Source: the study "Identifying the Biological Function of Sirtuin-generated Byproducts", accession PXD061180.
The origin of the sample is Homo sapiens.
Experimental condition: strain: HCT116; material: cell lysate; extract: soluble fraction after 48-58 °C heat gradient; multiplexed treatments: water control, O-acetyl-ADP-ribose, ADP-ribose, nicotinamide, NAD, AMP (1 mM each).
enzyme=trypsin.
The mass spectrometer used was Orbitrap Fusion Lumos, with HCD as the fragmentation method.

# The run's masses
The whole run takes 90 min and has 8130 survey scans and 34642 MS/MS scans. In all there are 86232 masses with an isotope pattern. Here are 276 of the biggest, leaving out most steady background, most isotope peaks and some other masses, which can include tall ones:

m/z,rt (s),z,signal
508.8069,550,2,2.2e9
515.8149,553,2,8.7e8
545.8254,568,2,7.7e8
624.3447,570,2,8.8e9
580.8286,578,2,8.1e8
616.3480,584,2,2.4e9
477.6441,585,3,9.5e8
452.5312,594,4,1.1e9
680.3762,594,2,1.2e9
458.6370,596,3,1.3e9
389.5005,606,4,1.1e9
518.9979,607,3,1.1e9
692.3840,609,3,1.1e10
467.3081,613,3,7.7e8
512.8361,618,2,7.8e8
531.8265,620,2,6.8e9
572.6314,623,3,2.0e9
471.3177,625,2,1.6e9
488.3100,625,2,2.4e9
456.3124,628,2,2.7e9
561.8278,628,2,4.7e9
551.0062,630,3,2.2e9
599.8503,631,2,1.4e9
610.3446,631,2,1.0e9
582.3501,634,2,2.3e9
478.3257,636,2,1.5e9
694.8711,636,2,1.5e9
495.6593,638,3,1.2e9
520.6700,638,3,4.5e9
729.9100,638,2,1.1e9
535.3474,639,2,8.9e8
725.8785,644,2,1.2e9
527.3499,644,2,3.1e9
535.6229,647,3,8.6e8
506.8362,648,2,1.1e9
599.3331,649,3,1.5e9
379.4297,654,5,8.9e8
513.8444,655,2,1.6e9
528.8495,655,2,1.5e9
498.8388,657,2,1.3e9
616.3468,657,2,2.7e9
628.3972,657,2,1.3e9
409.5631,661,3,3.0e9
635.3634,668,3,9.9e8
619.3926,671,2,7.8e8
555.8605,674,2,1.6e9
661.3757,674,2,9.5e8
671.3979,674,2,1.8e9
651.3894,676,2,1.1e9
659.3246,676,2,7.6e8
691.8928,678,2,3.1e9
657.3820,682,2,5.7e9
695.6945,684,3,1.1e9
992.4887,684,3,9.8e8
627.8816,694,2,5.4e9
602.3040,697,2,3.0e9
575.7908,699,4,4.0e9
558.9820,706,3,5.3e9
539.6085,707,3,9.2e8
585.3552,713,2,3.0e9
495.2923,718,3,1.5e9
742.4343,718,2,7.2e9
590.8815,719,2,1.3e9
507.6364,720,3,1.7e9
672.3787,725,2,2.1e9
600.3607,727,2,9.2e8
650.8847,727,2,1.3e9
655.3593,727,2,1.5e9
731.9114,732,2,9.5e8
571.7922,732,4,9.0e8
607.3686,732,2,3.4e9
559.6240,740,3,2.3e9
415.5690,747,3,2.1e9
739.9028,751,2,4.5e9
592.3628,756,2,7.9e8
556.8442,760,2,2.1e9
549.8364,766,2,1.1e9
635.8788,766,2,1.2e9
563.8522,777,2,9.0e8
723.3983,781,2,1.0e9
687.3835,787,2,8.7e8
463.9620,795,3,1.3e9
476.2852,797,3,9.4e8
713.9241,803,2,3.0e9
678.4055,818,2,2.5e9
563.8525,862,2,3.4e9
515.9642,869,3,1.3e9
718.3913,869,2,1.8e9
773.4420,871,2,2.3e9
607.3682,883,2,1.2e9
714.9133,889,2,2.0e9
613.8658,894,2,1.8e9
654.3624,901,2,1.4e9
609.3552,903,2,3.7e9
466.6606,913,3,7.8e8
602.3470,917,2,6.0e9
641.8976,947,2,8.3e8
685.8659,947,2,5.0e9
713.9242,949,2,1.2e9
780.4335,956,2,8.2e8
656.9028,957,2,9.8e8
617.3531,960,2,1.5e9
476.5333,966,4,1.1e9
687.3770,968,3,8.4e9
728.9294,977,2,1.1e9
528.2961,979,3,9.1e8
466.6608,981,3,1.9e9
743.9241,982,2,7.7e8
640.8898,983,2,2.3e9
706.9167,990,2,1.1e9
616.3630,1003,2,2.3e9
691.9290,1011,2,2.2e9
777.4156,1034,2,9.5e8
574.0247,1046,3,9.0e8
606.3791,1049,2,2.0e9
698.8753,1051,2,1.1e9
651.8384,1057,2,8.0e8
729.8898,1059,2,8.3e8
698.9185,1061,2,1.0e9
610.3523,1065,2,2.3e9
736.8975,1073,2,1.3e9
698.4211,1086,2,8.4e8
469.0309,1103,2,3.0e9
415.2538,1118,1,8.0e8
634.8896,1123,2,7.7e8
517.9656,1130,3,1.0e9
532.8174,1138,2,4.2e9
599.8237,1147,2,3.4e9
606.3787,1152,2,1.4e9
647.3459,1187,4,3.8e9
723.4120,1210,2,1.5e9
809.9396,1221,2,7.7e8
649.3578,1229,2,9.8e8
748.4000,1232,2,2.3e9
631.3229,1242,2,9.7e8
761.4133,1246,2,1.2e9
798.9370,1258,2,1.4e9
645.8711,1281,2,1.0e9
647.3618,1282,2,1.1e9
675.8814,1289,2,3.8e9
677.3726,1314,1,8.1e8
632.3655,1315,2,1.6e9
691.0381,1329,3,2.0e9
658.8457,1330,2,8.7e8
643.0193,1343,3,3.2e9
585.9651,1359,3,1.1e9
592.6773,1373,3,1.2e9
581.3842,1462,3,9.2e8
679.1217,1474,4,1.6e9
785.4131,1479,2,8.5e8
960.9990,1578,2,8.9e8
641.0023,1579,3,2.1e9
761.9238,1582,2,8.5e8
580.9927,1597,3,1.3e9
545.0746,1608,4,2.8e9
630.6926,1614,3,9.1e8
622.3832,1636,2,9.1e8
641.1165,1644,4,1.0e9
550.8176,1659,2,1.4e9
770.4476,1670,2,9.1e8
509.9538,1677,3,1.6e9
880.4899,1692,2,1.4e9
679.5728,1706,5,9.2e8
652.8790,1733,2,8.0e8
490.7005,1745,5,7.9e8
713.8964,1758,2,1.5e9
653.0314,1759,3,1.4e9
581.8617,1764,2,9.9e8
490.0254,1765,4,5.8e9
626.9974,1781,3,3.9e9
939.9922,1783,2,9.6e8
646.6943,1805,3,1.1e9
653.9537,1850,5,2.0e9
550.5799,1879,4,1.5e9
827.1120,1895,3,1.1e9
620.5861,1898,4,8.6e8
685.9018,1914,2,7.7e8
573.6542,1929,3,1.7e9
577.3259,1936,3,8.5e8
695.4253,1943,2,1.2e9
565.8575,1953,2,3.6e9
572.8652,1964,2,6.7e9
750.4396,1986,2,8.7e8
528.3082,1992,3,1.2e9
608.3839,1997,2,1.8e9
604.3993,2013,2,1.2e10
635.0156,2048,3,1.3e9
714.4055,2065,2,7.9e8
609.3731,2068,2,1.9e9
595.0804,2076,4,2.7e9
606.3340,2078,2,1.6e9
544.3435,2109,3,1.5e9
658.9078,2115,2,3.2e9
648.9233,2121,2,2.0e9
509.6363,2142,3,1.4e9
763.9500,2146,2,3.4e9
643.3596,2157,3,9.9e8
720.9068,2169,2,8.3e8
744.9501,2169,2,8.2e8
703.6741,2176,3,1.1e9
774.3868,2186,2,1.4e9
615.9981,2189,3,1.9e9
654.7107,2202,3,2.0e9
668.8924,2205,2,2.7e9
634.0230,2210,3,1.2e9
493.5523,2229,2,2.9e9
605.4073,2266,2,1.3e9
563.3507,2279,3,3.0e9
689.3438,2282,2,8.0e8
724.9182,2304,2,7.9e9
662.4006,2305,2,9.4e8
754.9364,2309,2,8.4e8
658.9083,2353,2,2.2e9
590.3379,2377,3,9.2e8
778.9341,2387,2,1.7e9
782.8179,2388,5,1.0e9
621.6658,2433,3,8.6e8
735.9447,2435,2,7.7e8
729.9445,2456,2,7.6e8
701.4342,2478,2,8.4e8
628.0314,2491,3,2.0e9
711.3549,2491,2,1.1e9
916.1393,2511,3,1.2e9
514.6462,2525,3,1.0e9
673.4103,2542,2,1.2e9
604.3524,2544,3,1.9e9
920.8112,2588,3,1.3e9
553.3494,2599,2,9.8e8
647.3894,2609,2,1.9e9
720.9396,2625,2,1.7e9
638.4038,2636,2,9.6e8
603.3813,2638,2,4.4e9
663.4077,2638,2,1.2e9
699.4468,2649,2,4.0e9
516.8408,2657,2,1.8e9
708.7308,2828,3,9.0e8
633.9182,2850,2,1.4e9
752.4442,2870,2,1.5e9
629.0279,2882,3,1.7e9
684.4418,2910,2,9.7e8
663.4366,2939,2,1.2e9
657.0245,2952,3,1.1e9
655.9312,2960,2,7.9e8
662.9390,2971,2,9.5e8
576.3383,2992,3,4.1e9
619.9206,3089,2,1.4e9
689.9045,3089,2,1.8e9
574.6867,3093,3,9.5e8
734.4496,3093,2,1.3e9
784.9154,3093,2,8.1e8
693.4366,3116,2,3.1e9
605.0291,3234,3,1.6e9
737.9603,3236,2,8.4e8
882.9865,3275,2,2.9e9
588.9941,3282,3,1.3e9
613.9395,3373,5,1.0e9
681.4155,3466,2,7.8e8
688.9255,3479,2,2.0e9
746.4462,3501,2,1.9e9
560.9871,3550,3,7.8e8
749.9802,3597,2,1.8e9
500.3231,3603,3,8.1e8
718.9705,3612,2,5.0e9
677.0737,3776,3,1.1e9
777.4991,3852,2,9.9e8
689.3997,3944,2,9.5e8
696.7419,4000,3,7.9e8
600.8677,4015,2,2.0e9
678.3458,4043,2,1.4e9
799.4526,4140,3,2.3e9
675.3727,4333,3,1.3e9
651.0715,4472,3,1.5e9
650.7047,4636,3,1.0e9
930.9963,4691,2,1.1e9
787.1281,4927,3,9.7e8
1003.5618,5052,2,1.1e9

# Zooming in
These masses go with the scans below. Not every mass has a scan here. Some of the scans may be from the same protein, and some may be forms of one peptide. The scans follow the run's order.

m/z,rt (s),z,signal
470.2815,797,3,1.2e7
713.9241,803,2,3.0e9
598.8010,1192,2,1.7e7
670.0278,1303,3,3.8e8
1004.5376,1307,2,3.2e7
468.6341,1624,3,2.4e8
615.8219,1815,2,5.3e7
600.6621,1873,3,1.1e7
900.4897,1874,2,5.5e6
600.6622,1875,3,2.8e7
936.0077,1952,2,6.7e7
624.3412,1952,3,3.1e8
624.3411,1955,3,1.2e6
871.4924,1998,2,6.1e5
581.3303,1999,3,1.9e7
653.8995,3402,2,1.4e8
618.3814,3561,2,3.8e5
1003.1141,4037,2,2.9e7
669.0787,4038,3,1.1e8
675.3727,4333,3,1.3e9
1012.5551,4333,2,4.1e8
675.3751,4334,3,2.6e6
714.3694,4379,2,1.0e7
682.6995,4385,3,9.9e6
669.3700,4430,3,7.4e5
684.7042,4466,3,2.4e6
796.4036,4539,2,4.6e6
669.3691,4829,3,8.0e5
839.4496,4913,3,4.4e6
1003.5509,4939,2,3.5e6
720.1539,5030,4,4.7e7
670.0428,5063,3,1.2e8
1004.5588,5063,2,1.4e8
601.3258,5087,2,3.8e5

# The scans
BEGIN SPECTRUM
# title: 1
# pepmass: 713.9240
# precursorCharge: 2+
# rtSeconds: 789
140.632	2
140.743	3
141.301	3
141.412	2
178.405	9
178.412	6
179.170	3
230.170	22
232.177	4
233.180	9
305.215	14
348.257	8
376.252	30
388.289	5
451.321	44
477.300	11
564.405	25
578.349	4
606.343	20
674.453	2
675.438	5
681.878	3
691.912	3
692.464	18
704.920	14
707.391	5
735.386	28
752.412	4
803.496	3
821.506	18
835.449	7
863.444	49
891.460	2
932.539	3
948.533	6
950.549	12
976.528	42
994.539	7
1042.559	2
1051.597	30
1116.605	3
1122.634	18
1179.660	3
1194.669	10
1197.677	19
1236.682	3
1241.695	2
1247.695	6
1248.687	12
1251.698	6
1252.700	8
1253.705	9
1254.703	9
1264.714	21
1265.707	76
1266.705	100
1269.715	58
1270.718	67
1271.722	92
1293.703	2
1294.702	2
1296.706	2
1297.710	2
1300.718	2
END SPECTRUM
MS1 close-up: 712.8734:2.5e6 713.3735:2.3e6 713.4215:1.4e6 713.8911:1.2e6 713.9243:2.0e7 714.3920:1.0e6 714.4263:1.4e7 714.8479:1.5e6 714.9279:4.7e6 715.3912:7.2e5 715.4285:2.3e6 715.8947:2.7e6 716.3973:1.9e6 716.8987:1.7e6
Peak labels: 305.215 is intact tag; 348.257 is a1; 376.252 is b1; 451.321 is y1; 477.300 is b2; 564.405 is y2; 578.349 is a3; 606.343 is b3; 674.453 is y3-H2O; 675.438 is y3-NH3; 692.464 is y3; 704.920 is parent-H2O²⁺; 707.391 is a4; 735.386 is b4; 803.496 is y4-H2O; 821.506 is y4; 835.449 is a5; 863.444 is b5; 932.539 is y5-H2O; 948.533 is a6; 950.549 is y5; 976.528 is b6; 1051.597 is y6
Rank 1: [TMTpro]-ATEEQLK[TMTpro] (99%)
Source protein: Albumin (ALB, P02769, Bos taurus) (or a close relative), a common contaminant

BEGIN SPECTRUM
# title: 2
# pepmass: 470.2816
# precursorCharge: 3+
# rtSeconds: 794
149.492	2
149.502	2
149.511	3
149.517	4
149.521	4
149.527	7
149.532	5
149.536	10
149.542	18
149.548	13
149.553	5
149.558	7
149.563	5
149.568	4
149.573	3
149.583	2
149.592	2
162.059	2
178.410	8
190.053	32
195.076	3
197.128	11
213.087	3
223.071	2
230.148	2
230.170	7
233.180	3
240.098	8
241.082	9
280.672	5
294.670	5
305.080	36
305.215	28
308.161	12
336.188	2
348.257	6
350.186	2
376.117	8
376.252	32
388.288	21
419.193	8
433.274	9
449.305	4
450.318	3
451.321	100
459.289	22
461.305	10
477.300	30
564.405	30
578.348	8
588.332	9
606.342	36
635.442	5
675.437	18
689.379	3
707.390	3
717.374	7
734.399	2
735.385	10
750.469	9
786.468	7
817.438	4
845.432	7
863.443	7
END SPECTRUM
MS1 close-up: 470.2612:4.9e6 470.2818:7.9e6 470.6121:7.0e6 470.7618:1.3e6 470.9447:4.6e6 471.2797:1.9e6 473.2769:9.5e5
Peak labels: no assignments
Rank 1: unassigned

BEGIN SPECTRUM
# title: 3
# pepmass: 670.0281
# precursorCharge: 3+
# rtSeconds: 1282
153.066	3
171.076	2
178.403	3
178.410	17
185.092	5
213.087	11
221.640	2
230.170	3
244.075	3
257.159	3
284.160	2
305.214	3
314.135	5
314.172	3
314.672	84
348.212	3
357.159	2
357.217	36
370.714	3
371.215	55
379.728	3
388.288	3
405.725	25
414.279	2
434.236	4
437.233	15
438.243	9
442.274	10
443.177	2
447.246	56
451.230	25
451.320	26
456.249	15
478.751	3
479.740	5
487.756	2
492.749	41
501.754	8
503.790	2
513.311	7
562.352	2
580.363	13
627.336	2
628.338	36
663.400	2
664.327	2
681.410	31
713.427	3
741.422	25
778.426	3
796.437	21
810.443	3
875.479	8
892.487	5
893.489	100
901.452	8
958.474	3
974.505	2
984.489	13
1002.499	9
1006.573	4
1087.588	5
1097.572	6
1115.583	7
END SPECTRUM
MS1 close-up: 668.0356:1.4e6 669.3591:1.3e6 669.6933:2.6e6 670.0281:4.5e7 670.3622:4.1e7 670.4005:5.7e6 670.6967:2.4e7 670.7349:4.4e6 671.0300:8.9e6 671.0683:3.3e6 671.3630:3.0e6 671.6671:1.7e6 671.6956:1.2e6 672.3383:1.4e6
Peak labels: 185.092 is PD-CO internal; 213.087 is PD internal; 221.640 is b1²⁺; 257.159 is b2²⁺; 305.214 is intact tag; 314.135 is PDT internal; 314.672 is b3²⁺; 371.215 is b4²⁺; 414.279 is a1; 438.243 is y5-H2O²⁺; 442.274 is b1; 443.177 is PDTE internal; 447.246 is y5²⁺; 451.230 is b5²⁺; 451.320 is y1; 492.749 is b6-H2O²⁺; 501.754 is b6²⁺; 503.790 is y6²⁺; 513.311 is b2; 562.352 is y2-H2O; 580.363 is y2; 628.338 is b3; 663.400 is y3-H2O; 681.410 is y3; 713.427 is a4; 741.422 is b4; 778.426 is y4-H2O; 796.437 is y4; 875.479 is y5-H2O; 893.489 is y5; 901.452 is b5; 974.505 is a6; 984.489 is b6-H2O; 1002.499 is b6; 1006.573 is y6; 1087.588 is a7; 1097.572 is b7-H2O; 1115.583 is b7
Rank 1: [TMTpro]-HADIC[Carbamidomethyl]TLPDTEK[TMTpro] (99%)
Source protein: Albumin (ALB, P02769, Bos taurus), a common contaminant

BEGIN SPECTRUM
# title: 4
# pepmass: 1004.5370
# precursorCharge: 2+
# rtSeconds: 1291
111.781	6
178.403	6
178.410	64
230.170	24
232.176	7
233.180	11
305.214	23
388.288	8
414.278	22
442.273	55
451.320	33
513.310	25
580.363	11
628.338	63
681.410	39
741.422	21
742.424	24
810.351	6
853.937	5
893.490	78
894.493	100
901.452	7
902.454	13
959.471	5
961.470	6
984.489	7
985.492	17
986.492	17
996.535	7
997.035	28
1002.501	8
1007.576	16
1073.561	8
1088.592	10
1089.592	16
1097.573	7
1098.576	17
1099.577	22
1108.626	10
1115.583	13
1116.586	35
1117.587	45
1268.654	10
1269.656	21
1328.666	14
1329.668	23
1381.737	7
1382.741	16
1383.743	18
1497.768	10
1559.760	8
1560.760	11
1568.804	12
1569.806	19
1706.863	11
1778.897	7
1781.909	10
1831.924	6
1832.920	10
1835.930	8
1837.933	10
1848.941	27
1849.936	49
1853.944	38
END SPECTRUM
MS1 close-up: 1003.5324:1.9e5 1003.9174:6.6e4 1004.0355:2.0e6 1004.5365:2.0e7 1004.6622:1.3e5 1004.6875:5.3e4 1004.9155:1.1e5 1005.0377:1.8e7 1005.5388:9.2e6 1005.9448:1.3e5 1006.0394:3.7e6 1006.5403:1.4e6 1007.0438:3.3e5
The same neutral mass as scan 3, at another charge and at about the same time. The peaks in common include that scan's b4, b5, b6, b7, y1, y2, y3 and y5.
Peak labels: 305.214 is intact tag; 414.278 is a1; 442.273 is b1; 451.320 is y1; 513.310 is b2; 580.363 is y2; 628.338 is b3; 681.410 is y3; 741.422 is b4; 893.490 is y5; 901.452 is b5; 984.489 is b6-H2O; 1002.501 is b6; 1097.573 is b7-H2O; 1115.583 is b7
Rank 1: [TMTpro]-HADIC[Carbamidomethyl]TLPDTEK[TMTpro] (99%)
Source protein: Albumin (ALB, P02769, Bos taurus), a common contaminant

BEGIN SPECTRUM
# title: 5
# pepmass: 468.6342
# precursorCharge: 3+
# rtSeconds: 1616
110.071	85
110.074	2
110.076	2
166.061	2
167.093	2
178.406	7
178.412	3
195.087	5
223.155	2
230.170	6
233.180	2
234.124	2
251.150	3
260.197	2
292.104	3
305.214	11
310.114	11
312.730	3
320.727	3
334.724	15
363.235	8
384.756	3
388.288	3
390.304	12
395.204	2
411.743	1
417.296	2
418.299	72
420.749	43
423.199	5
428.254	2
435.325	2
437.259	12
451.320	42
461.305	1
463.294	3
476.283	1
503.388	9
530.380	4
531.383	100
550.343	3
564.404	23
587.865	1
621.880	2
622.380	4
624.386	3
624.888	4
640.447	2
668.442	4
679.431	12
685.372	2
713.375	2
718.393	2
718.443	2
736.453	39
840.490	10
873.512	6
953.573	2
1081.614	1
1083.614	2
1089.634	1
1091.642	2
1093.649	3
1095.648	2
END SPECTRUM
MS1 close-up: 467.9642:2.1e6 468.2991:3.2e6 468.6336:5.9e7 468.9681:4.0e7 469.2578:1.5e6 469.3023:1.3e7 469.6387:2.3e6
Peak labels: 110.071 is H immonium; 167.093 is HG-CO internal; 195.087 is HG internal; 223.155 is LH-CO internal; 251.150 is LH internal; 305.214 is intact tag; 310.114 is HGD internal; 334.724 is b3²⁺; 363.235 is b4²⁺; 390.304 is a1; 411.743 is b5-H2O²⁺; 418.299 is b1; 420.749 is b5²⁺; 423.199 is LHGD internal; 428.254 is y5-H2O²⁺; 437.259 is y5²⁺; 451.320 is y1; 503.388 is a2; 531.383 is b2; 564.404 is y2; 640.447 is a3; 668.442 is b3; 679.431 is y3; 718.443 is y4-H2O; 736.453 is y4; 840.490 is b5; 873.512 is y5; 953.573 is b6
Rank 1: [TMTpro]-LLHGDIK[TMTpro] (40%) / [TMTpro]-LIHGDIK[TMTpro] (30%) / [TMTpro]-IIHGDIK[TMTpro] (30%)
These differ only by I and L, which have the same mass.
Source protein: Lymphokine-activated killer T-cell-originated protein kinase (PBK, Q96KB5) (or a close relative)

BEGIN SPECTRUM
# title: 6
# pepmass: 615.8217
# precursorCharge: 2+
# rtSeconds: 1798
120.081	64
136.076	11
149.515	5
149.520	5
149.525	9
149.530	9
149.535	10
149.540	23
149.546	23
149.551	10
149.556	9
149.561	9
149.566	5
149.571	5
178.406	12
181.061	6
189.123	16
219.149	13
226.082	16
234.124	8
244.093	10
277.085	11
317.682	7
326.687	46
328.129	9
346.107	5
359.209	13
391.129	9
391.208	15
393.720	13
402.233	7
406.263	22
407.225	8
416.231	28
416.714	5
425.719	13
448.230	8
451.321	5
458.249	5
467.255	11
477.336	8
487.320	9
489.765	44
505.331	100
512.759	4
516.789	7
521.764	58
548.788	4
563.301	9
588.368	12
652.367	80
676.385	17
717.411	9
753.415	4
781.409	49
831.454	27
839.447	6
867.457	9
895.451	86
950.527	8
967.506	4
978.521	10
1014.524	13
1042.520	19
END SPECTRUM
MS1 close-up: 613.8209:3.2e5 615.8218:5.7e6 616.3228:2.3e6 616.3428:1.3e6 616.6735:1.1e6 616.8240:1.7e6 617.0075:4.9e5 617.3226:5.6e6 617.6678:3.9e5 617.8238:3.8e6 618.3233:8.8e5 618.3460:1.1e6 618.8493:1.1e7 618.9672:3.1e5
Peak labels: 120.081 is F immonium; 189.123 is y2; 226.082 is EN-H2O internal; 244.093 is EN internal; 277.085 is M[Oxidation]E internal; 391.129 is M[Oxidation]EN internal; 406.263 is b1; 477.336 is a2; 487.320 is b2-H2O; 505.331 is b2; 588.368 is b3-CH4SO; 652.367 is b3; 717.411 is b4-CH4SO; 753.415 is a4; 781.409 is b4; 831.454 is b5-CH4SO; 867.457 is a5; 895.451 is b5; 978.521 is b6-CH4SO; 1014.524 is a6; 1042.520 is b6
Rank 1: [TMTpro]-TVM[Oxidation]ENFVA (99%)
Source protein: Albumin (ALB, P02769, Bos taurus), a common contaminant

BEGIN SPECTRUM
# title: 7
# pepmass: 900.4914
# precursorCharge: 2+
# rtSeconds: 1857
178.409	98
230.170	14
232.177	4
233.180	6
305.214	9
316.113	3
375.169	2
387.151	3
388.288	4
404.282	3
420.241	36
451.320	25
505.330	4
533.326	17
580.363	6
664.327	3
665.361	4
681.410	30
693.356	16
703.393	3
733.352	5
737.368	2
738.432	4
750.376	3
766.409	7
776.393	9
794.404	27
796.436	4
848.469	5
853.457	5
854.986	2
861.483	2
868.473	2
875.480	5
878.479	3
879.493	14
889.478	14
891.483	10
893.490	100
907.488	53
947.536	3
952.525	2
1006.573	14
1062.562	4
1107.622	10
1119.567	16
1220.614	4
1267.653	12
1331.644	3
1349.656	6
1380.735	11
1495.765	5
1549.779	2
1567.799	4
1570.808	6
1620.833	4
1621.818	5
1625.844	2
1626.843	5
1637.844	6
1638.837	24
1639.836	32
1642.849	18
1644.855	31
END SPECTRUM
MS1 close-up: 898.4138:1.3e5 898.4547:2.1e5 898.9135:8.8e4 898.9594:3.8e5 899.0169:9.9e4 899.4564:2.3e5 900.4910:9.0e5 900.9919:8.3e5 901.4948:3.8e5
Compared with scan 4, the neutral mass is about 208.09 Da lighter. Recurring here: that scan's y1, y2, y3 and y5. Shifted by that mass: scan 4's b3 to 420.241 (b1 here), b4 to 533.326 (b2 here), b5 to 693.356 (b3 here), b6 to 794.404 (b4 here), b7 to 907.488 (b5 here).
Peak labels: 305.214 is intact tag; 375.169 is IC[Carbamidomethyl]T internal; 420.241 is b1; 451.320 is y1; 505.330 is a2; 533.326 is b2; 580.363 is y2; 665.361 is a3; 681.410 is y3; 693.356 is b3; 766.409 is a4; 776.393 is b4-H2O; 794.404 is b4; 796.436 is y4; 875.480 is y5-H2O; 879.493 is a5; 889.478 is b5-H2O; 891.483 is parent-H2O²⁺; 893.490 is y5; 907.488 is b5; 1006.573 is y6; 1107.622 is y7; 1119.567 is b7; 1220.614 is b8; 1267.653 is y8; 1331.644 is b9-H2O; 1349.656 is b9; 1380.735 is y9
Rank 1: [TMTpro]-DIC[Carbamidomethyl]TLPDTEK[TMTpro] (99%)
Source protein: Albumin (ALB, P02769, Bos taurus), a common contaminant

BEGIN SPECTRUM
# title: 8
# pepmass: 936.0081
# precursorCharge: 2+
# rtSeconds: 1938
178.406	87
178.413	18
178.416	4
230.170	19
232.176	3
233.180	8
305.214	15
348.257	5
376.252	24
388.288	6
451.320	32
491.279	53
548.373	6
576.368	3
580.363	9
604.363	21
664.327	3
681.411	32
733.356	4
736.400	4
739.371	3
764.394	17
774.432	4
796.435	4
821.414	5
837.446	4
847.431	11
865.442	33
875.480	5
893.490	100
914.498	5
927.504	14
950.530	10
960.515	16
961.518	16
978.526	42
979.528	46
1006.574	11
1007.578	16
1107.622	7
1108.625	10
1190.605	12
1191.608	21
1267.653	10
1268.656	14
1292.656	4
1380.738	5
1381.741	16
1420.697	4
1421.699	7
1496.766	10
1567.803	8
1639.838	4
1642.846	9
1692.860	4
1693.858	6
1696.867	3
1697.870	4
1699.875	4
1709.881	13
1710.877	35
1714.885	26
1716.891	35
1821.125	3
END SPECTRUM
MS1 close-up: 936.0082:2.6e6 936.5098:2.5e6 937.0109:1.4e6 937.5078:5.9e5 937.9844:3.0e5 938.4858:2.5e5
Against scan 7, this peptide measures about 71.03 Da heavier. Recurring here: that scan's y2, y3, y4, y5, y6, y7, y8 and y9. Moved by the same mass: that scan's b1 to 491.279 (b2 here), b2 to 604.363 (b3 here), b3 to 764.394 (b4 here), b4 to 865.442 (b5 here), b5 to 978.526 (b6 here).
Peak labels: 305.214 is intact tag; 348.257 is a1; 376.252 is b1; 451.320 is y1; 491.279 is b2; 576.368 is a3; 580.363 is y2; 604.363 is b3; 681.411 is y3; 736.400 is a4; 764.394 is b4; 796.435 is y4; 837.446 is a5; 847.431 is b5-H2O; 865.442 is b5; 875.480 is y5-H2O; 893.490 is y5; 950.530 is a6; 960.515 is b6-H2O; 961.518 is b6-H2O M+1; 978.526 is b6; 979.528 is b6 M+1; 1006.574 is y6; 1107.622 is y7; 1190.605 is b8; 1267.653 is y8; 1268.656 is y8 M+1; 1380.738 is y9; 1420.697 is b10
Rank 1: [TMTpro]-ADIC[Carbamidomethyl]TLPDTEK[TMTpro] (99%)
Source protein: Albumin (ALB, P02769, Bos taurus), a common contaminant

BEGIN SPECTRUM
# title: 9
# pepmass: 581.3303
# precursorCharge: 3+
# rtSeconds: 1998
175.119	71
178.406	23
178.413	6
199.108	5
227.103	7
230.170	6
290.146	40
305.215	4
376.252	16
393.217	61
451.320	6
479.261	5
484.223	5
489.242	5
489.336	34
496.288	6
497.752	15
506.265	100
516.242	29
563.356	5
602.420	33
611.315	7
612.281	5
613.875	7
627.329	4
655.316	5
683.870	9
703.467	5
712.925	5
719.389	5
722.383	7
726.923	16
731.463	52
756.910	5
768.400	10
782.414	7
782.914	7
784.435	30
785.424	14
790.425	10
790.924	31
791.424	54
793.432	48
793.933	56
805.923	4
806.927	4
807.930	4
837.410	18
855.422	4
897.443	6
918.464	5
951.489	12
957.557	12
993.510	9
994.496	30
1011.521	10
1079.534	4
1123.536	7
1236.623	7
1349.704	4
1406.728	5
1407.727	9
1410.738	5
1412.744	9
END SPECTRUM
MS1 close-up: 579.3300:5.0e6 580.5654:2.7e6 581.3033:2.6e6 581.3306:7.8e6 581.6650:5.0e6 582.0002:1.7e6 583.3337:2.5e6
Peak labels: 175.119 is y1; 199.108 is EP-CO internal; 227.103 is EP internal; 290.146 is y2; 305.215 is intact tag; 376.252 is b1; 393.217 is y6²⁺; 489.336 is b2; 496.288 is PELR internal; 497.752 is y8-NH3²⁺; 506.265 is y8²⁺; 516.242 is y4; 602.420 is b3; 613.875 is b8²⁺; 627.329 is y10²⁺; 655.316 is y5-NH3; 683.870 is y11²⁺; 703.467 is a4; 722.383 is PELRPE internal; 726.923 is b10²⁺; 731.463 is b4; 768.400 is y6-NH3; 784.435 is b11²⁺; 785.424 is y6; 897.443 is y7-NH3; 957.557 is b6; 993.510 is y8-H2O; 994.496 is y8-NH3; 1011.521 is y8; 1123.536 is y9-NH3; 1236.623 is y10-NH3; 1349.704 is y11-NH3
Rank 1: [TMTpro]-ALLEPELRPEDR (99%)
Source protein: EEF1A lysine methyltransferase 4 (EEF1AKMT4, P0DPD7) (or a close relative)

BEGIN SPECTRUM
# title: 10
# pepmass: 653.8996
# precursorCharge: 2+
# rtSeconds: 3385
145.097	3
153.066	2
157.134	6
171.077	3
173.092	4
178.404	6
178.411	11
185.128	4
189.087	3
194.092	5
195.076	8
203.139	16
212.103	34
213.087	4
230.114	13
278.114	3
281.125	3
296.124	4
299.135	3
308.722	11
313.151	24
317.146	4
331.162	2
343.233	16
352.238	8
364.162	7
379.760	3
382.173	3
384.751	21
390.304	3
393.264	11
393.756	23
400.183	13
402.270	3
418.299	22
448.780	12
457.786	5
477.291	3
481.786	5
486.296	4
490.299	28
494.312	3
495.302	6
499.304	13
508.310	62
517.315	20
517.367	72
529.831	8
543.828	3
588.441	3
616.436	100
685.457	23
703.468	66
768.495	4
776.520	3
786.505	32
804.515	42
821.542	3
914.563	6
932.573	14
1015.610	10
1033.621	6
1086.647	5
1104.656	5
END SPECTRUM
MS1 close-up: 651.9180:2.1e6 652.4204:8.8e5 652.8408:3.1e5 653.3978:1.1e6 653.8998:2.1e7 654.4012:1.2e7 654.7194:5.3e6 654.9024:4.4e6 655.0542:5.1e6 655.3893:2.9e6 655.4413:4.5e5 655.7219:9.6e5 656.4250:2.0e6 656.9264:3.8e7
Peak labels: 145.097 is TA-CO internal; 171.077 is ST-H2O internal; 173.092 is TA internal; 185.128 is y2-H2O; 189.087 is ST internal; 203.139 is y2; 212.103 is TQ-H2O internal; 230.114 is TQ internal; 299.135 is STQ-H2O internal; 313.151 is TQT-H2O internal; 317.146 is STQ internal; 331.162 is TQT internal; 390.304 is a1; 418.299 is b1; 517.367 is b2; 588.441 is a3; 616.436 is b3; 685.457 is b4-H2O; 703.468 is b4; 776.520 is a5; 786.505 is b5-H2O; 804.515 is b5; 914.563 is b6-H2O; 932.573 is b6; 1015.610 is b7-H2O; 1033.621 is b7; 1086.647 is b8-H2O; 1104.656 is b8
Rank 1: [TMTpro]-LVVSTQTALA (99%)
Source protein: Albumin (ALB, P02769, Bos taurus), a common contaminant

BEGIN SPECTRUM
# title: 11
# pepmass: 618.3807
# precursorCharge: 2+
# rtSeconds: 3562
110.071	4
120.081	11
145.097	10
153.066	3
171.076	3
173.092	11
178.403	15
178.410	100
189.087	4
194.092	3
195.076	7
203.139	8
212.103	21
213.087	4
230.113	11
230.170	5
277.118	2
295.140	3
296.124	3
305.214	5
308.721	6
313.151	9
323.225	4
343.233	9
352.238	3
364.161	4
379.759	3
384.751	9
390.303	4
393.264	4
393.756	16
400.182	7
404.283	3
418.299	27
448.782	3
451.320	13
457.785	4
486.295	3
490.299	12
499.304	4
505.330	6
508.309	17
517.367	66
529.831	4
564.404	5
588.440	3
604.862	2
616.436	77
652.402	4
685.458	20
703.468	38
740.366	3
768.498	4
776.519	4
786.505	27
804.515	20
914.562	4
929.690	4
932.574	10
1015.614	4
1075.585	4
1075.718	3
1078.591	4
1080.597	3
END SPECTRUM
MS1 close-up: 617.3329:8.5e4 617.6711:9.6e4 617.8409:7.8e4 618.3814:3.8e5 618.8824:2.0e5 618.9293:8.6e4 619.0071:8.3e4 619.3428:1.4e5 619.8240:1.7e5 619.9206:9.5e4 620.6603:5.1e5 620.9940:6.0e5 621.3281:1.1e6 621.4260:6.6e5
Compared with scan 10, this peptide measures about 71.04 Da lighter. Recurring here: scan 10's b1, b2, b3, b4, b5 and b6.
Peak labels: 145.097 is TA-CO internal; 171.076 is ST-H2O internal; 173.092 is TA internal; 189.087 is ST internal; 203.139 is y2; 212.103 is TQ-H2O internal; 230.113 is TQ internal; 305.214 is intact tag; 390.303 is a1; 418.299 is b1; 517.367 is b2; 588.440 is a3; 616.436 is b3; 685.458 is b4-H2O; 703.468 is b4; 776.519 is a5; 786.505 is b5-H2O; 804.515 is b5; 914.562 is b6-H2O; 932.574 is b6; 1015.614 is b7-H2O
Rank 1: [TMTpro]-LVVSTQTAL (99%)
Source protein: Albumin (ALB, P02769, Bos taurus), a common contaminant

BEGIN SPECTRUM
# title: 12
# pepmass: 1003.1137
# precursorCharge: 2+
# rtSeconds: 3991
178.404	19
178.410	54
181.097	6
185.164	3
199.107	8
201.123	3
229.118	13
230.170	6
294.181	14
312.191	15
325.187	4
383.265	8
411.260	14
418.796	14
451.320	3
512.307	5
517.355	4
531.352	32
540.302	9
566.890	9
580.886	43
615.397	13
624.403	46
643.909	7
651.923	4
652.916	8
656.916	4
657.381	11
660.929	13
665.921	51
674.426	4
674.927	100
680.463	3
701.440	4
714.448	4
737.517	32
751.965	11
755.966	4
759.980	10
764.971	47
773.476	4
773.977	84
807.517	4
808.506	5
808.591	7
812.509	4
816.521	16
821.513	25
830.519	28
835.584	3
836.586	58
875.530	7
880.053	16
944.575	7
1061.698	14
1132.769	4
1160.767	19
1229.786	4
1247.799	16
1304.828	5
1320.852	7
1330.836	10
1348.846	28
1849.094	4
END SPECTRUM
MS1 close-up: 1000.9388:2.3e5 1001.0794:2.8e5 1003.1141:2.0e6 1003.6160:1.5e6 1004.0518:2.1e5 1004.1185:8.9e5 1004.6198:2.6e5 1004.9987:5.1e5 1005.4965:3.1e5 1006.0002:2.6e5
Peak labels: 181.097 is TP-H2O internal; 199.107 is TP internal; 229.118 is y2-H2O; 294.181 is PTL-H2O internal; 312.191 is PTL internal; 325.187 is VPQ internal; 411.260 is PTLV internal; 540.302 is PTLVE internal; 615.397 is b6-H2O²⁺; 624.403 is b6²⁺; 657.381 is y6; 665.921 is b7-H2O²⁺; 674.927 is b7²⁺; 714.448 is b8-H2O²⁺; 737.517 is b1; 764.971 is b9-H2O²⁺; 773.977 is b9²⁺; 808.591 is a2; 821.513 is b10-H2O²⁺; 830.519 is b10²⁺; 836.586 is b2; 880.053 is b11²⁺; 944.575 is b12²⁺; 1061.698 is b4; 1132.769 is a5; 1160.767 is b5; 1229.786 is b6-H2O; 1247.799 is b6; 1320.852 is a7; 1330.836 is b7-H2O; 1348.846 is b7
Rank 1: [TMTpro]-K[TMTpro]VPQVSTPTLVEV (99%)
Source protein: Albumin (ALB, P02769, Bos taurus), a common contaminant

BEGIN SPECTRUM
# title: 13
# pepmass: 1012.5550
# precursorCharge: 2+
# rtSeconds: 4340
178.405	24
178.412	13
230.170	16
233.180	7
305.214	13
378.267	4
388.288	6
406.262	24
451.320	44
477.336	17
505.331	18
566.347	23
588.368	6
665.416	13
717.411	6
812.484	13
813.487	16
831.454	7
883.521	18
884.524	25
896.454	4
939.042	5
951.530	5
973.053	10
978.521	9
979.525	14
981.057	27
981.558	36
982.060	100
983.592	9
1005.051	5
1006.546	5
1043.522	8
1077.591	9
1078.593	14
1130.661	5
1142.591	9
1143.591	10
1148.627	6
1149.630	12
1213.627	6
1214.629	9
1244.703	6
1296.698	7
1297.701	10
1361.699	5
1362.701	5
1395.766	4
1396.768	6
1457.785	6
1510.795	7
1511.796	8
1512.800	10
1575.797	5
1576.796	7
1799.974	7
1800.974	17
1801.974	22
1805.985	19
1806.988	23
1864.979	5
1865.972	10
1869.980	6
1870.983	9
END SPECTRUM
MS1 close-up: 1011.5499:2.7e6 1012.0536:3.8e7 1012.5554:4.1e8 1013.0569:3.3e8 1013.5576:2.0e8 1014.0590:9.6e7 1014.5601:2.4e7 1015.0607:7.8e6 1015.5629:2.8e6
Peak labels: 305.214 is intact tag; 378.267 is a1; 406.262 is b1; 451.320 is y1; 477.336 is a2; 505.331 is b2; 566.347 is y2; 588.368 is b3-CH4SO; 665.416 is y3; 717.411 is b4-CH4SO; 812.484 is y4; 831.454 is b5-CH4SO; 883.521 is y5; 978.521 is b6-CH4SO; 1077.591 is b7-CH4SO; 1148.627 is b8-CH4SO
Rank 1: [TMTpro]-TVM[Oxidation]ENFVAFVDK[TMTpro] (99%)
Source protein: Albumin (ALB, P02769, Bos taurus), a common contaminant

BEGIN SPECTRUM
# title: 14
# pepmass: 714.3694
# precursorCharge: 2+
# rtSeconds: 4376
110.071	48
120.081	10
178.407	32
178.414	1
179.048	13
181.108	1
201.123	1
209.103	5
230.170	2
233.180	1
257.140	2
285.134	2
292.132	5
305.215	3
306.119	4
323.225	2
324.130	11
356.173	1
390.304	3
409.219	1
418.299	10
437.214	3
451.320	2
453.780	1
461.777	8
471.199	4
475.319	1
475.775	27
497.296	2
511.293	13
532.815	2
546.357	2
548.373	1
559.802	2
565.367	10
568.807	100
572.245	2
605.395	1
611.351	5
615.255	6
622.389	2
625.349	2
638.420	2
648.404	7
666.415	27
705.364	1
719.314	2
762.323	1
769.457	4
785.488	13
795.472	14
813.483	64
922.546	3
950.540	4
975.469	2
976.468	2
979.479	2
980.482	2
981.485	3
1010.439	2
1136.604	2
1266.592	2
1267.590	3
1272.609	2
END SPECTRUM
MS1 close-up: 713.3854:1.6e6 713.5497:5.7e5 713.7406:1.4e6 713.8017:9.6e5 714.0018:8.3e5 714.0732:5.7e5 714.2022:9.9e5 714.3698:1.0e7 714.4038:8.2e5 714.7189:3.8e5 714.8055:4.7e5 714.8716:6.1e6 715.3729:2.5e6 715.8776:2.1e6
Peak labels: 110.071 is H immonium; 120.081 is F immonium; 179.048 is y1; 181.108 is HA-CO internal; 209.103 is HA internal; 257.140 is FH-CO internal; 285.134 is FH internal; 292.132 is y2; 305.215 is intact tag; 324.130 is HAD internal; 356.173 is FHA internal; 390.304 is a1; 418.299 is b1; 437.214 is HADI internal; 471.199 is FHAD internal; 475.775 is b5²⁺; 511.293 is b6²⁺; 559.802 is b7-H2O²⁺; 565.367 is b2; 568.807 is b7²⁺; 615.255 is y5; 625.349 is b8²⁺; 638.420 is a3; 648.404 is b3-H2O; 666.415 is b3; 705.364 is parent-H2O²⁺; 762.323 is y6; 785.488 is a4; 795.472 is b4-H2O; 813.483 is b4; 922.546 is a5; 950.540 is b5; 1010.439 is y8; 1136.604 is b7
Rank 1: [TMTpro]-LFTFHADIC[Carbamidomethyl] (99%)
Source protein: Albumin (ALB, P02769, Bos taurus), a common contaminant

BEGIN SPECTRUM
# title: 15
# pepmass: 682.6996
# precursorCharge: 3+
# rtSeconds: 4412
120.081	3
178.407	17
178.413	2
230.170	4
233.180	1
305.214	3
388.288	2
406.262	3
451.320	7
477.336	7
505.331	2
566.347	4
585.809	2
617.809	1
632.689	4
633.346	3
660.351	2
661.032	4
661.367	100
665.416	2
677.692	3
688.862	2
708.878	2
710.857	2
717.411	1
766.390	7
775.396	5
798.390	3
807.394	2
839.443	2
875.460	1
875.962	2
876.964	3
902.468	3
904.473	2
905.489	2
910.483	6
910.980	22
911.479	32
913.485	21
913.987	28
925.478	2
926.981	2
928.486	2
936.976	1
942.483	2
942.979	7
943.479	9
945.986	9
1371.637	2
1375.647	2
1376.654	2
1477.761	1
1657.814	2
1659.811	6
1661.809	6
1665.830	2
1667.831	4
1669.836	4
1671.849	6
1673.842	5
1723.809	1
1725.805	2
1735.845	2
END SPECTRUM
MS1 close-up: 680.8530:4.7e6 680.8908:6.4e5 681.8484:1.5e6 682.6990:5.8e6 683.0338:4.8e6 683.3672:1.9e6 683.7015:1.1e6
Peak labels: no assignments
Rank 1: none found

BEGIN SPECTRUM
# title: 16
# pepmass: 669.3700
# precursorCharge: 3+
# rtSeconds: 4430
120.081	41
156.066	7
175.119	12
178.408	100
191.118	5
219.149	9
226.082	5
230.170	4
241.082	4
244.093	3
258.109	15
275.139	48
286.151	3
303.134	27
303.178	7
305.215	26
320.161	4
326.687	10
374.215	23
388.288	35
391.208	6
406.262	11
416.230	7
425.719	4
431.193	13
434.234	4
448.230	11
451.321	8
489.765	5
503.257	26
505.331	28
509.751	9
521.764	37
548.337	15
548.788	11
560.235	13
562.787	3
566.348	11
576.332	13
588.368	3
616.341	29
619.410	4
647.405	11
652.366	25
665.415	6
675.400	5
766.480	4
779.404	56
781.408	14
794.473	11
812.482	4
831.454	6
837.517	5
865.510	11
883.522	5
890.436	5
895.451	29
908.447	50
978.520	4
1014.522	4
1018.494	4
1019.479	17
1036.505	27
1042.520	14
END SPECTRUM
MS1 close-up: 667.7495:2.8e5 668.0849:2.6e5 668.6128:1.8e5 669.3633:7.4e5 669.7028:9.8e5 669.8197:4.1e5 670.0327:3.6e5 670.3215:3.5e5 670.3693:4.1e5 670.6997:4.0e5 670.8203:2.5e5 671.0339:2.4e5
Peak labels: no assignments
Rank 1: none found

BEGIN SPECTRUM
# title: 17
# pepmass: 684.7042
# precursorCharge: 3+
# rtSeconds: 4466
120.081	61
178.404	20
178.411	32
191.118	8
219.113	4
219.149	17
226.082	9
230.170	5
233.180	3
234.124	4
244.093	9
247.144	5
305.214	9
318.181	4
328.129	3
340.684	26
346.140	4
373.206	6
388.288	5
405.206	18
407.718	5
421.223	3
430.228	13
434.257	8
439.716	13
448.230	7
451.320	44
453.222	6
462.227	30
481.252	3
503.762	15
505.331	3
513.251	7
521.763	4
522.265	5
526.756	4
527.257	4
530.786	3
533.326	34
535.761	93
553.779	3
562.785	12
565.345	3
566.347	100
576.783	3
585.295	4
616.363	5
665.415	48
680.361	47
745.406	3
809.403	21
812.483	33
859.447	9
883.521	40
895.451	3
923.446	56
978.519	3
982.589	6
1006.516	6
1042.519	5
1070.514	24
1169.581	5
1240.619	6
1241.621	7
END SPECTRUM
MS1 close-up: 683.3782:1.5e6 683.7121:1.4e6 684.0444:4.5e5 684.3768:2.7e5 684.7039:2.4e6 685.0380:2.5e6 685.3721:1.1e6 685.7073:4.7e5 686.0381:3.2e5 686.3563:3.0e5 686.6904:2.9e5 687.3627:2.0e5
Relative to scan 13, this peptide measures about 28.00 Da heavier. Shared peaks include that scan's y1, y2, y3, y4 and y5. Shifted by that mass: that scan's b1 to 434.257, b2 to 533.326.
Peak labels: 120.081 is F immonium; 191.118 is AF-CO internal; 219.113 is AF internal; 219.149 is FV-CO internal; 226.082 is EN-H2O internal; 244.093 is EN internal; 247.144 is FV internal; 305.214 is intact tag; 318.181 is FVA internal; 434.257 is b1; 451.320 is y1; 505.331 is a2; 533.326 is b2; 566.347 is y2; 616.363 is b3-CH4SO; 665.415 is y3; 680.361 is b3; 745.406 is b4-CH4SO; 809.403 is b4; 812.483 is y4; 859.447 is b5-CH4SO; 883.521 is y5; 895.451 is a5; 923.446 is b5; 982.589 is y6; 1006.516 is b6-CH4SO; 1042.519 is a6; 1070.514 is b6; 1169.581 is b7; 1240.619 is b8; 1241.621 is b8 M+1
Rank 1: [TMTpro]-T[Formyl]VM[Oxidation]ENFVAFVDK[TMTpro] (90%)
Source protein: Albumin (ALB, P02769, Bos taurus), a common contaminant

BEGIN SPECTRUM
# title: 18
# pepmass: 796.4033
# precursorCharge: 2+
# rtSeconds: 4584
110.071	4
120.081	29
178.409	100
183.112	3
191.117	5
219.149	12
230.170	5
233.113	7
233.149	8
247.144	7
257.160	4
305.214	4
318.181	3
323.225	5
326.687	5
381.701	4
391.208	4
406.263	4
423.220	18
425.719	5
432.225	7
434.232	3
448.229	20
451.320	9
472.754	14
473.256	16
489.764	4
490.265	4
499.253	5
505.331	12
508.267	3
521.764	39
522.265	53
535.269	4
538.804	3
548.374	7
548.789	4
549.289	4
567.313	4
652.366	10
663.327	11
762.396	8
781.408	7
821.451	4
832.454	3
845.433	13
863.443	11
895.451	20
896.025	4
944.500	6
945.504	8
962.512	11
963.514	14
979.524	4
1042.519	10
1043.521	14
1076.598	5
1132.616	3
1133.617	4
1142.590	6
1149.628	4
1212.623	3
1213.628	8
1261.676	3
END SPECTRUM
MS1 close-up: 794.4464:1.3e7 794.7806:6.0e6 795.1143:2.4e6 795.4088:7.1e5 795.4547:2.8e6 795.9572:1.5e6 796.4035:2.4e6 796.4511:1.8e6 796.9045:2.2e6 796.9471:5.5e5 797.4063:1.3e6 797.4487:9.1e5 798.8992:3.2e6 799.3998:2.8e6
Against scan 6, the neutral mass is about 361.16 Da heavier. The peaks in common include that scan's b1, b2, b3, b4, b5 and b6.
Peak labels: 120.081 is F immonium; 233.113 is y2; 305.214 is intact tag; 406.263 is b1; 505.331 is b2; 652.366 is b3; 781.408 is b4; 895.451 is b5; 1042.519 is b6; 1212.623 is b8
Rank 1: [TMTpro]-TVM[Oxidation]ENFVAFVD (95%)
Source protein: Albumin (ALB, P02769, Bos taurus), a common contaminant

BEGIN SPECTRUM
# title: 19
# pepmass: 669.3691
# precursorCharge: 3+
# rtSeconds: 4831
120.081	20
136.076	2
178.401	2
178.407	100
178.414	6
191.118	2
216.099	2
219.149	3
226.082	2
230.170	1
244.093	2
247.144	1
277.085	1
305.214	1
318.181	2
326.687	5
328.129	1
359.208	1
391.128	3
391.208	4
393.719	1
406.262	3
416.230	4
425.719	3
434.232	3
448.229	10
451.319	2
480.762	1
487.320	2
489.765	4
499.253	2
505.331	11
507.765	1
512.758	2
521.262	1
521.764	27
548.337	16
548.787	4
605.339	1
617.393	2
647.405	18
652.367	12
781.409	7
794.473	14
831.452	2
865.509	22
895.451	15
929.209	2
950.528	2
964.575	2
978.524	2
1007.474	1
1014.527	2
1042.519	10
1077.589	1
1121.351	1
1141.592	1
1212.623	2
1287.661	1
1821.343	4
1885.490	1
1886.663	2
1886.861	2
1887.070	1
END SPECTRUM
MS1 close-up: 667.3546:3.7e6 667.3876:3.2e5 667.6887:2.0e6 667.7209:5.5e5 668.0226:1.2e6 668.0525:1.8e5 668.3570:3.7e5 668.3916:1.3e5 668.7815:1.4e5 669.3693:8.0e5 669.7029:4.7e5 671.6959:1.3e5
Compared with scan 13, the neutral mass is about 18.01 Da lighter. The peaks in common include that scan's b1, b2 and y1. Moved by the same mass: scan 13's y2 to 548.337, y3 to 647.405, y4 to 794.473, y5 to 865.509.
Peak labels: 120.081 is F immonium; 305.214 is intact tag; 318.181 is FVA internal; 391.128 is M[Oxidation]EN internal; 406.262 is b1; 451.319 is y1; 487.320 is b2-H2O; 505.331 is b2; 548.337 is y2; 647.405 is y3; 652.367 is b3; 781.409 is b4; 794.473 is y4; 831.452 is b5-CH4SO; 865.509 is y5; 895.451 is b5; 964.575 is y6; 978.524 is b6-CH4SO; 1014.527 is a6; 1042.519 is b6; 1077.589 is b7-CH4SO; 1141.592 is b7; 1212.623 is b8
Rank 1: [TMTpro]-TVM[Oxidation]ENFVAFVD[Dehydrated]K[TMTpro] (90%)
Source protein: Albumin (ALB, P02769, Bos taurus), a common contaminant

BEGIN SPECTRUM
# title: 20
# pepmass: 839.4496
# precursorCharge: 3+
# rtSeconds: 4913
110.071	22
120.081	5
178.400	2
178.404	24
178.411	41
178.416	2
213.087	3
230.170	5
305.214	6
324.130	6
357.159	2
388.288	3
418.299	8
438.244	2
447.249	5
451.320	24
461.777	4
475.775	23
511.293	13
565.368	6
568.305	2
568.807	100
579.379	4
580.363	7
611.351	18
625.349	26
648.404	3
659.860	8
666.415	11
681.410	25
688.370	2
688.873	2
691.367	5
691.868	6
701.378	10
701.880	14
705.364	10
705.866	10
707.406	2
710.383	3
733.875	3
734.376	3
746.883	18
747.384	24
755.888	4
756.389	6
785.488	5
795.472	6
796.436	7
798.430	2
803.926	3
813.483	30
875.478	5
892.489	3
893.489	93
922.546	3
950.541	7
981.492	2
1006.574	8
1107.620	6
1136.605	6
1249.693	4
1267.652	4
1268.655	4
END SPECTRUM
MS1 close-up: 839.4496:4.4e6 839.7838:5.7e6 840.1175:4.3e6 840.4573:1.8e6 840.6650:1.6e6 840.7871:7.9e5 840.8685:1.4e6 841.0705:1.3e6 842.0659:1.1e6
Relative to scan 3, this peptide measures about 508.26 Da heavier. Recurring here: scan 3's y1, y2, y3, y4, y5, y5²⁺ and y6. Moved by the same mass, divided by the ion's charge: scan 3's b1 to 950.541 (b5 here), b1²⁺ to 475.775 (b5²⁺ here), b2²⁺ to 511.293 (b6²⁺ here), b3 to 1136.605 (b7 here), b3²⁺ to 568.807 (b7²⁺ here).
Peak labels: 110.071 is H immonium; 120.081 is F immonium; 213.087 is PD internal; 305.214 is intact tag; 324.130 is HAD internal; 418.299 is b1; 438.244 is y5-H2O²⁺; 447.249 is y5²⁺; 451.320 is y1; 475.775 is b5²⁺; 511.293 is b6²⁺; 565.368 is b2; 568.807 is b7²⁺; 580.363 is y2; 625.349 is b8²⁺; 648.404 is b3-H2O; 666.415 is b3; 681.410 is y3; 705.364 is b9²⁺; 705.866 is b9²⁺ M+1; 746.883 is b10-H2O²⁺; 747.384 is b10-H2O²⁺ M+1; 755.888 is b10²⁺; 756.389 is b10²⁺ M+1; 785.488 is a4; 795.472 is b4-H2O; 796.436 is y4; 813.483 is b4; 875.478 is y5-H2O; 893.489 is y5; 922.546 is a5; 950.541 is b5; 1006.574 is y6; 1107.620 is y7; 1136.605 is b7; 1249.693 is b8; 1267.652 is y8; 1268.655 is y8 M+1
Rank 1: [TMTpro]-LFTFHADIC[Carbamidomethyl]TLPDTEK[TMTpro] (99%)
Source protein: Albumin (ALB, P02769, Bos taurus), a common contaminant

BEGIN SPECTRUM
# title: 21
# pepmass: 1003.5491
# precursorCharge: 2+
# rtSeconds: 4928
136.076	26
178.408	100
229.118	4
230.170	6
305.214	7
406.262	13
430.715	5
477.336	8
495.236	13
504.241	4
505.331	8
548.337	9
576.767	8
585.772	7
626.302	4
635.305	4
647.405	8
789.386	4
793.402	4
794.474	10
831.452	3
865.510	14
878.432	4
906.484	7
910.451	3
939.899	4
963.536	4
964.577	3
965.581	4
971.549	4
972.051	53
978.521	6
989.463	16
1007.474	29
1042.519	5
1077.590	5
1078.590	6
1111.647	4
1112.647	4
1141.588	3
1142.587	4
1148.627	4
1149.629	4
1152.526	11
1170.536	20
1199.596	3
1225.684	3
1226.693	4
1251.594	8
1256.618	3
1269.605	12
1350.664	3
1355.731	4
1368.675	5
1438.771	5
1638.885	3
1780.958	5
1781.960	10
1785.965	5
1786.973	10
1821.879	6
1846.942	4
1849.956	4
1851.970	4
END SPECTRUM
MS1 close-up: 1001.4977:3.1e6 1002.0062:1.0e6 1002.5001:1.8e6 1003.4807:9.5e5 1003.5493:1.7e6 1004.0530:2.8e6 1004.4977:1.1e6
Same neutral mass as scan 19, at another charge, but 2 min later. The peaks in common include that scan's b2, b6, b7, y2, y3, y4, y5 and y6.
Peak labels: 305.214 is intact tag; 406.262 is b1; 477.336 is a2; 505.331 is b2; 548.337 is y2; 647.405 is y3; 794.474 is y4; 831.452 is b5-CH4SO; 865.510 is y5; 878.432 is b5-NH3; 964.577 is y6; 971.549 is parent-CH4SO²⁺; 978.521 is b6-CH4SO; 1042.519 is b6; 1077.590 is b7-CH4SO; 1078.590 is b7-CH4SO M+1; 1111.647 is y7; 1112.647 is y7 M+1; 1141.588 is b7; 1142.587 is b7 M+1; 1148.627 is b8-CH4SO; 1149.629 is b8-CH4SO M+1; 1225.684 is y8; 1226.693 is y8 M+1
Rank 1: [TMTpro]-TVM[Oxidation]ENFVAFVD[Dehydrated]K[TMTpro] (90%)
Source protein: Albumin (ALB, P02769, Bos taurus), a common contaminant

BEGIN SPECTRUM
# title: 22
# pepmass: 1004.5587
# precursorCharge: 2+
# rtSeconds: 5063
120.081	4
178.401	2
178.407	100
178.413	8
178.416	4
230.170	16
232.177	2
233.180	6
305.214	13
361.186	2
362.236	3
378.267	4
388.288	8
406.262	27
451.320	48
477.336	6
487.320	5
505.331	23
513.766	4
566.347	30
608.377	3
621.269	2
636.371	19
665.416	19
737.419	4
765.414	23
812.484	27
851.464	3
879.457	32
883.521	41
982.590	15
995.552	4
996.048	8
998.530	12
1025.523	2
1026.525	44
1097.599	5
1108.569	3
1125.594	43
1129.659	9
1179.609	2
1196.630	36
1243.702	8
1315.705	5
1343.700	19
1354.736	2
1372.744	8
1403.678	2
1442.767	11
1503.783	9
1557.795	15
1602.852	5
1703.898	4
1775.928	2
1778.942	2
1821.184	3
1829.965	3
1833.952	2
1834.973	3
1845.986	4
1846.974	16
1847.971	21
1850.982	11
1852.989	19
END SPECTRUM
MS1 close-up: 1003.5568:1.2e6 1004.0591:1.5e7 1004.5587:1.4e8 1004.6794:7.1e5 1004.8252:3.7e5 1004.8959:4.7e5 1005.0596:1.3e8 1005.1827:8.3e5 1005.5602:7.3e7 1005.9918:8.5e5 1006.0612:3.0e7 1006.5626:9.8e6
Against scan 13, the neutral mass is about 15.99 Da lighter. Shared peaks include that scan's b1, b2, y1, y2, y3, y4 and y5.
Peak labels: 120.081 is F immonium; 305.214 is intact tag; 361.186 is NFV internal; 378.267 is a1; 406.262 is b1; 451.320 is y1; 477.336 is a2; 487.320 is b2-H2O; 505.331 is b2; 566.347 is y2; 608.377 is a3; 636.371 is b3; 665.416 is y3; 737.419 is a4; 765.414 is b4; 812.484 is y4; 851.464 is a5; 879.457 is b5; 883.521 is y5; 982.590 is y6; 995.552 is parent-H2O²⁺; 996.048 is parent-NH3²⁺; 998.530 is a6; 1026.525 is b6; 1097.599 is a7; 1108.569 is b7-NH3; 1125.594 is b7; 1129.659 is y7; 1179.609 is b8-NH3; 1196.630 is b8; 1243.702 is y8; 1315.705 is a9; 1343.700 is b9; 1354.736 is y9-H2O; 1372.744 is y9; 1442.767 is b10; 1503.783 is y10; 1557.795 is b11; 1602.852 is y11
Rank 1: [TMTpro]-TVMENFVAFVDK[TMTpro] (99%)
Source protein: Albumin (ALB, P02769, Bos taurus), a common contaminant

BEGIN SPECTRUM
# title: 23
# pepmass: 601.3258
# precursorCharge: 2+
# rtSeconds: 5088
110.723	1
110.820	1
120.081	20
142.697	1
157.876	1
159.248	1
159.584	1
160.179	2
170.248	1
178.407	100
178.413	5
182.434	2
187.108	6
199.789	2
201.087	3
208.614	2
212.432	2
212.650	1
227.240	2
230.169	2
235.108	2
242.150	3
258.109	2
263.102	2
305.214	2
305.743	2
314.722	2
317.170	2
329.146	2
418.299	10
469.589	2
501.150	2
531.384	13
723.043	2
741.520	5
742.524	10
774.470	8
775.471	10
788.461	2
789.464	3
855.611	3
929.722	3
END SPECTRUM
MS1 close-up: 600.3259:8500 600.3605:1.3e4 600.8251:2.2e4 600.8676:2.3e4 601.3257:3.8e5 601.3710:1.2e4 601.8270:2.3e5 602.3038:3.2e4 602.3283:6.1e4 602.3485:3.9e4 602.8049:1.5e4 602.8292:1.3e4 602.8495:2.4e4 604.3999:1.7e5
Peak labels: no assignments
Rank 1: unknown

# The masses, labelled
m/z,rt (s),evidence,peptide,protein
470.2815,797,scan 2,not assigned,-
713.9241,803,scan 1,[TMTpro]-ATEEQLK[TMTpro],"ALB of Bos taurus (or a close relative), a contaminant"
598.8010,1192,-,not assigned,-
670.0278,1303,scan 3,[TMTpro]-HADIC[Carbamidomethyl]TLPDTEK[TMTpro],"ALB of Bos taurus, a contaminant"
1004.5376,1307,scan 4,[TMTpro]-HADIC[Carbamidomethyl]TLPDTEK[TMTpro],"ALB of Bos taurus, a contaminant"
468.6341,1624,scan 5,[TMTpro]-LLHGDIK[TMTpro] (I or L uncertain),PBK (or a close relative)
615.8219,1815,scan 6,[TMTpro]-TVM[Oxidation]ENFVA,"ALB of Bos taurus, a contaminant"
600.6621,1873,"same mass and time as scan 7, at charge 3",[TMTpro]-DIC[Carbamidomethyl]TLPDTEK[TMTpro],"ALB of Bos taurus, a contaminant"
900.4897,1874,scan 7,[TMTpro]-DIC[Carbamidomethyl]TLPDTEK[TMTpro],"ALB of Bos taurus, a contaminant"
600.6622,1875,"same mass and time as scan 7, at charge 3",[TMTpro]-DIC[Carbamidomethyl]TLPDTEK[TMTpro],"ALB of Bos taurus, a contaminant"
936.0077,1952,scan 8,[TMTpro]-ADIC[Carbamidomethyl]TLPDTEK[TMTpro],"ALB of Bos taurus, a contaminant"
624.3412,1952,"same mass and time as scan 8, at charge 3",[TMTpro]-ADIC[Carbamidomethyl]TLPDTEK[TMTpro],"ALB of Bos taurus, a contaminant"
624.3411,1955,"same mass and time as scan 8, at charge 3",[TMTpro]-ADIC[Carbamidomethyl]TLPDTEK[TMTpro],"ALB of Bos taurus, a contaminant"
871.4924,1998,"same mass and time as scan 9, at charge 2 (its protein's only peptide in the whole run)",[TMTpro]-ALLEPELRPEDR,EEF1AKMT4 (or a close relative) (rests on one peptide)
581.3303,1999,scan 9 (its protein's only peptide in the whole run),[TMTpro]-ALLEPELRPEDR,EEF1AKMT4 (or a close relative) (rests on one peptide)
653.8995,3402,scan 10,[TMTpro]-LVVSTQTALA,"ALB of Bos taurus, a contaminant"
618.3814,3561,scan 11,[TMTpro]-LVVSTQTAL,"ALB of Bos taurus, a contaminant"
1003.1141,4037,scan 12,[TMTpro]-K[TMTpro]VPQVSTPTLVEV,"ALB of Bos taurus, a contaminant"
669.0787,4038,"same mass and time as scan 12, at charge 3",[TMTpro]-K[TMTpro]VPQVSTPTLVEV,"ALB of Bos taurus, a contaminant"
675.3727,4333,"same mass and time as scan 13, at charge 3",[TMTpro]-TVM[Oxidation]ENFVAFVDK[TMTpro],"ALB of Bos taurus, a contaminant"
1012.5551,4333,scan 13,[TMTpro]-TVM[Oxidation]ENFVAFVDK[TMTpro],"ALB of Bos taurus, a contaminant"
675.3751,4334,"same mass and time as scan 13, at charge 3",[TMTpro]-TVM[Oxidation]ENFVAFVDK[TMTpro],"ALB of Bos taurus, a contaminant"
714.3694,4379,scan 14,[TMTpro]-LFTFHADIC[Carbamidomethyl],"ALB of Bos taurus, a contaminant"
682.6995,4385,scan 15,not assigned,-
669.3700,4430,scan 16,not assigned,-
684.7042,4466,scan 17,[TMTpro]-T[Formyl]VM[Oxidation]ENFVAFVDK[TMTpro],"ALB of Bos taurus, a contaminant"
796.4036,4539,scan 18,[TMTpro]-TVM[Oxidation]ENFVAFVD,"ALB of Bos taurus, a contaminant"
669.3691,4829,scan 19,[TMTpro]-TVM[Oxidation]ENFVAFVD[Dehydrated]K[TMTpro],"ALB of Bos taurus, a contaminant"
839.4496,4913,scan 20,[TMTpro]-LFTFHADIC[Carbamidomethyl]TLPDTEK[TMTpro],"ALB of Bos taurus, a contaminant"
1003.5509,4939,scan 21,[TMTpro]-TVM[Oxidation]ENFVAFVD[Dehydrated]K[TMTpro],"ALB of Bos taurus, a contaminant"
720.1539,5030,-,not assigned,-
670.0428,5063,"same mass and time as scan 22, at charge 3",[TMTpro]-TVMENFVAFVDK[TMTpro],"ALB of Bos taurus, a contaminant"
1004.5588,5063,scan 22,[TMTpro]-TVMENFVAFVDK[TMTpro],"ALB of Bos taurus, a contaminant"
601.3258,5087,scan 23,not assigned,-

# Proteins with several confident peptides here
- Scans 1, 3, 4, 6, 7, 8, 10, 11, 12, 13, 14, 17, 18, 19, 20, 21 and 22: 12 peptides of Albumin (ALB, P02769, Bos taurus), a common contaminant. These scans cover residues 437-449, 529-544, 562-580 and 598-607 of its 607 residues. 1 of the peptides could also come from a close relative.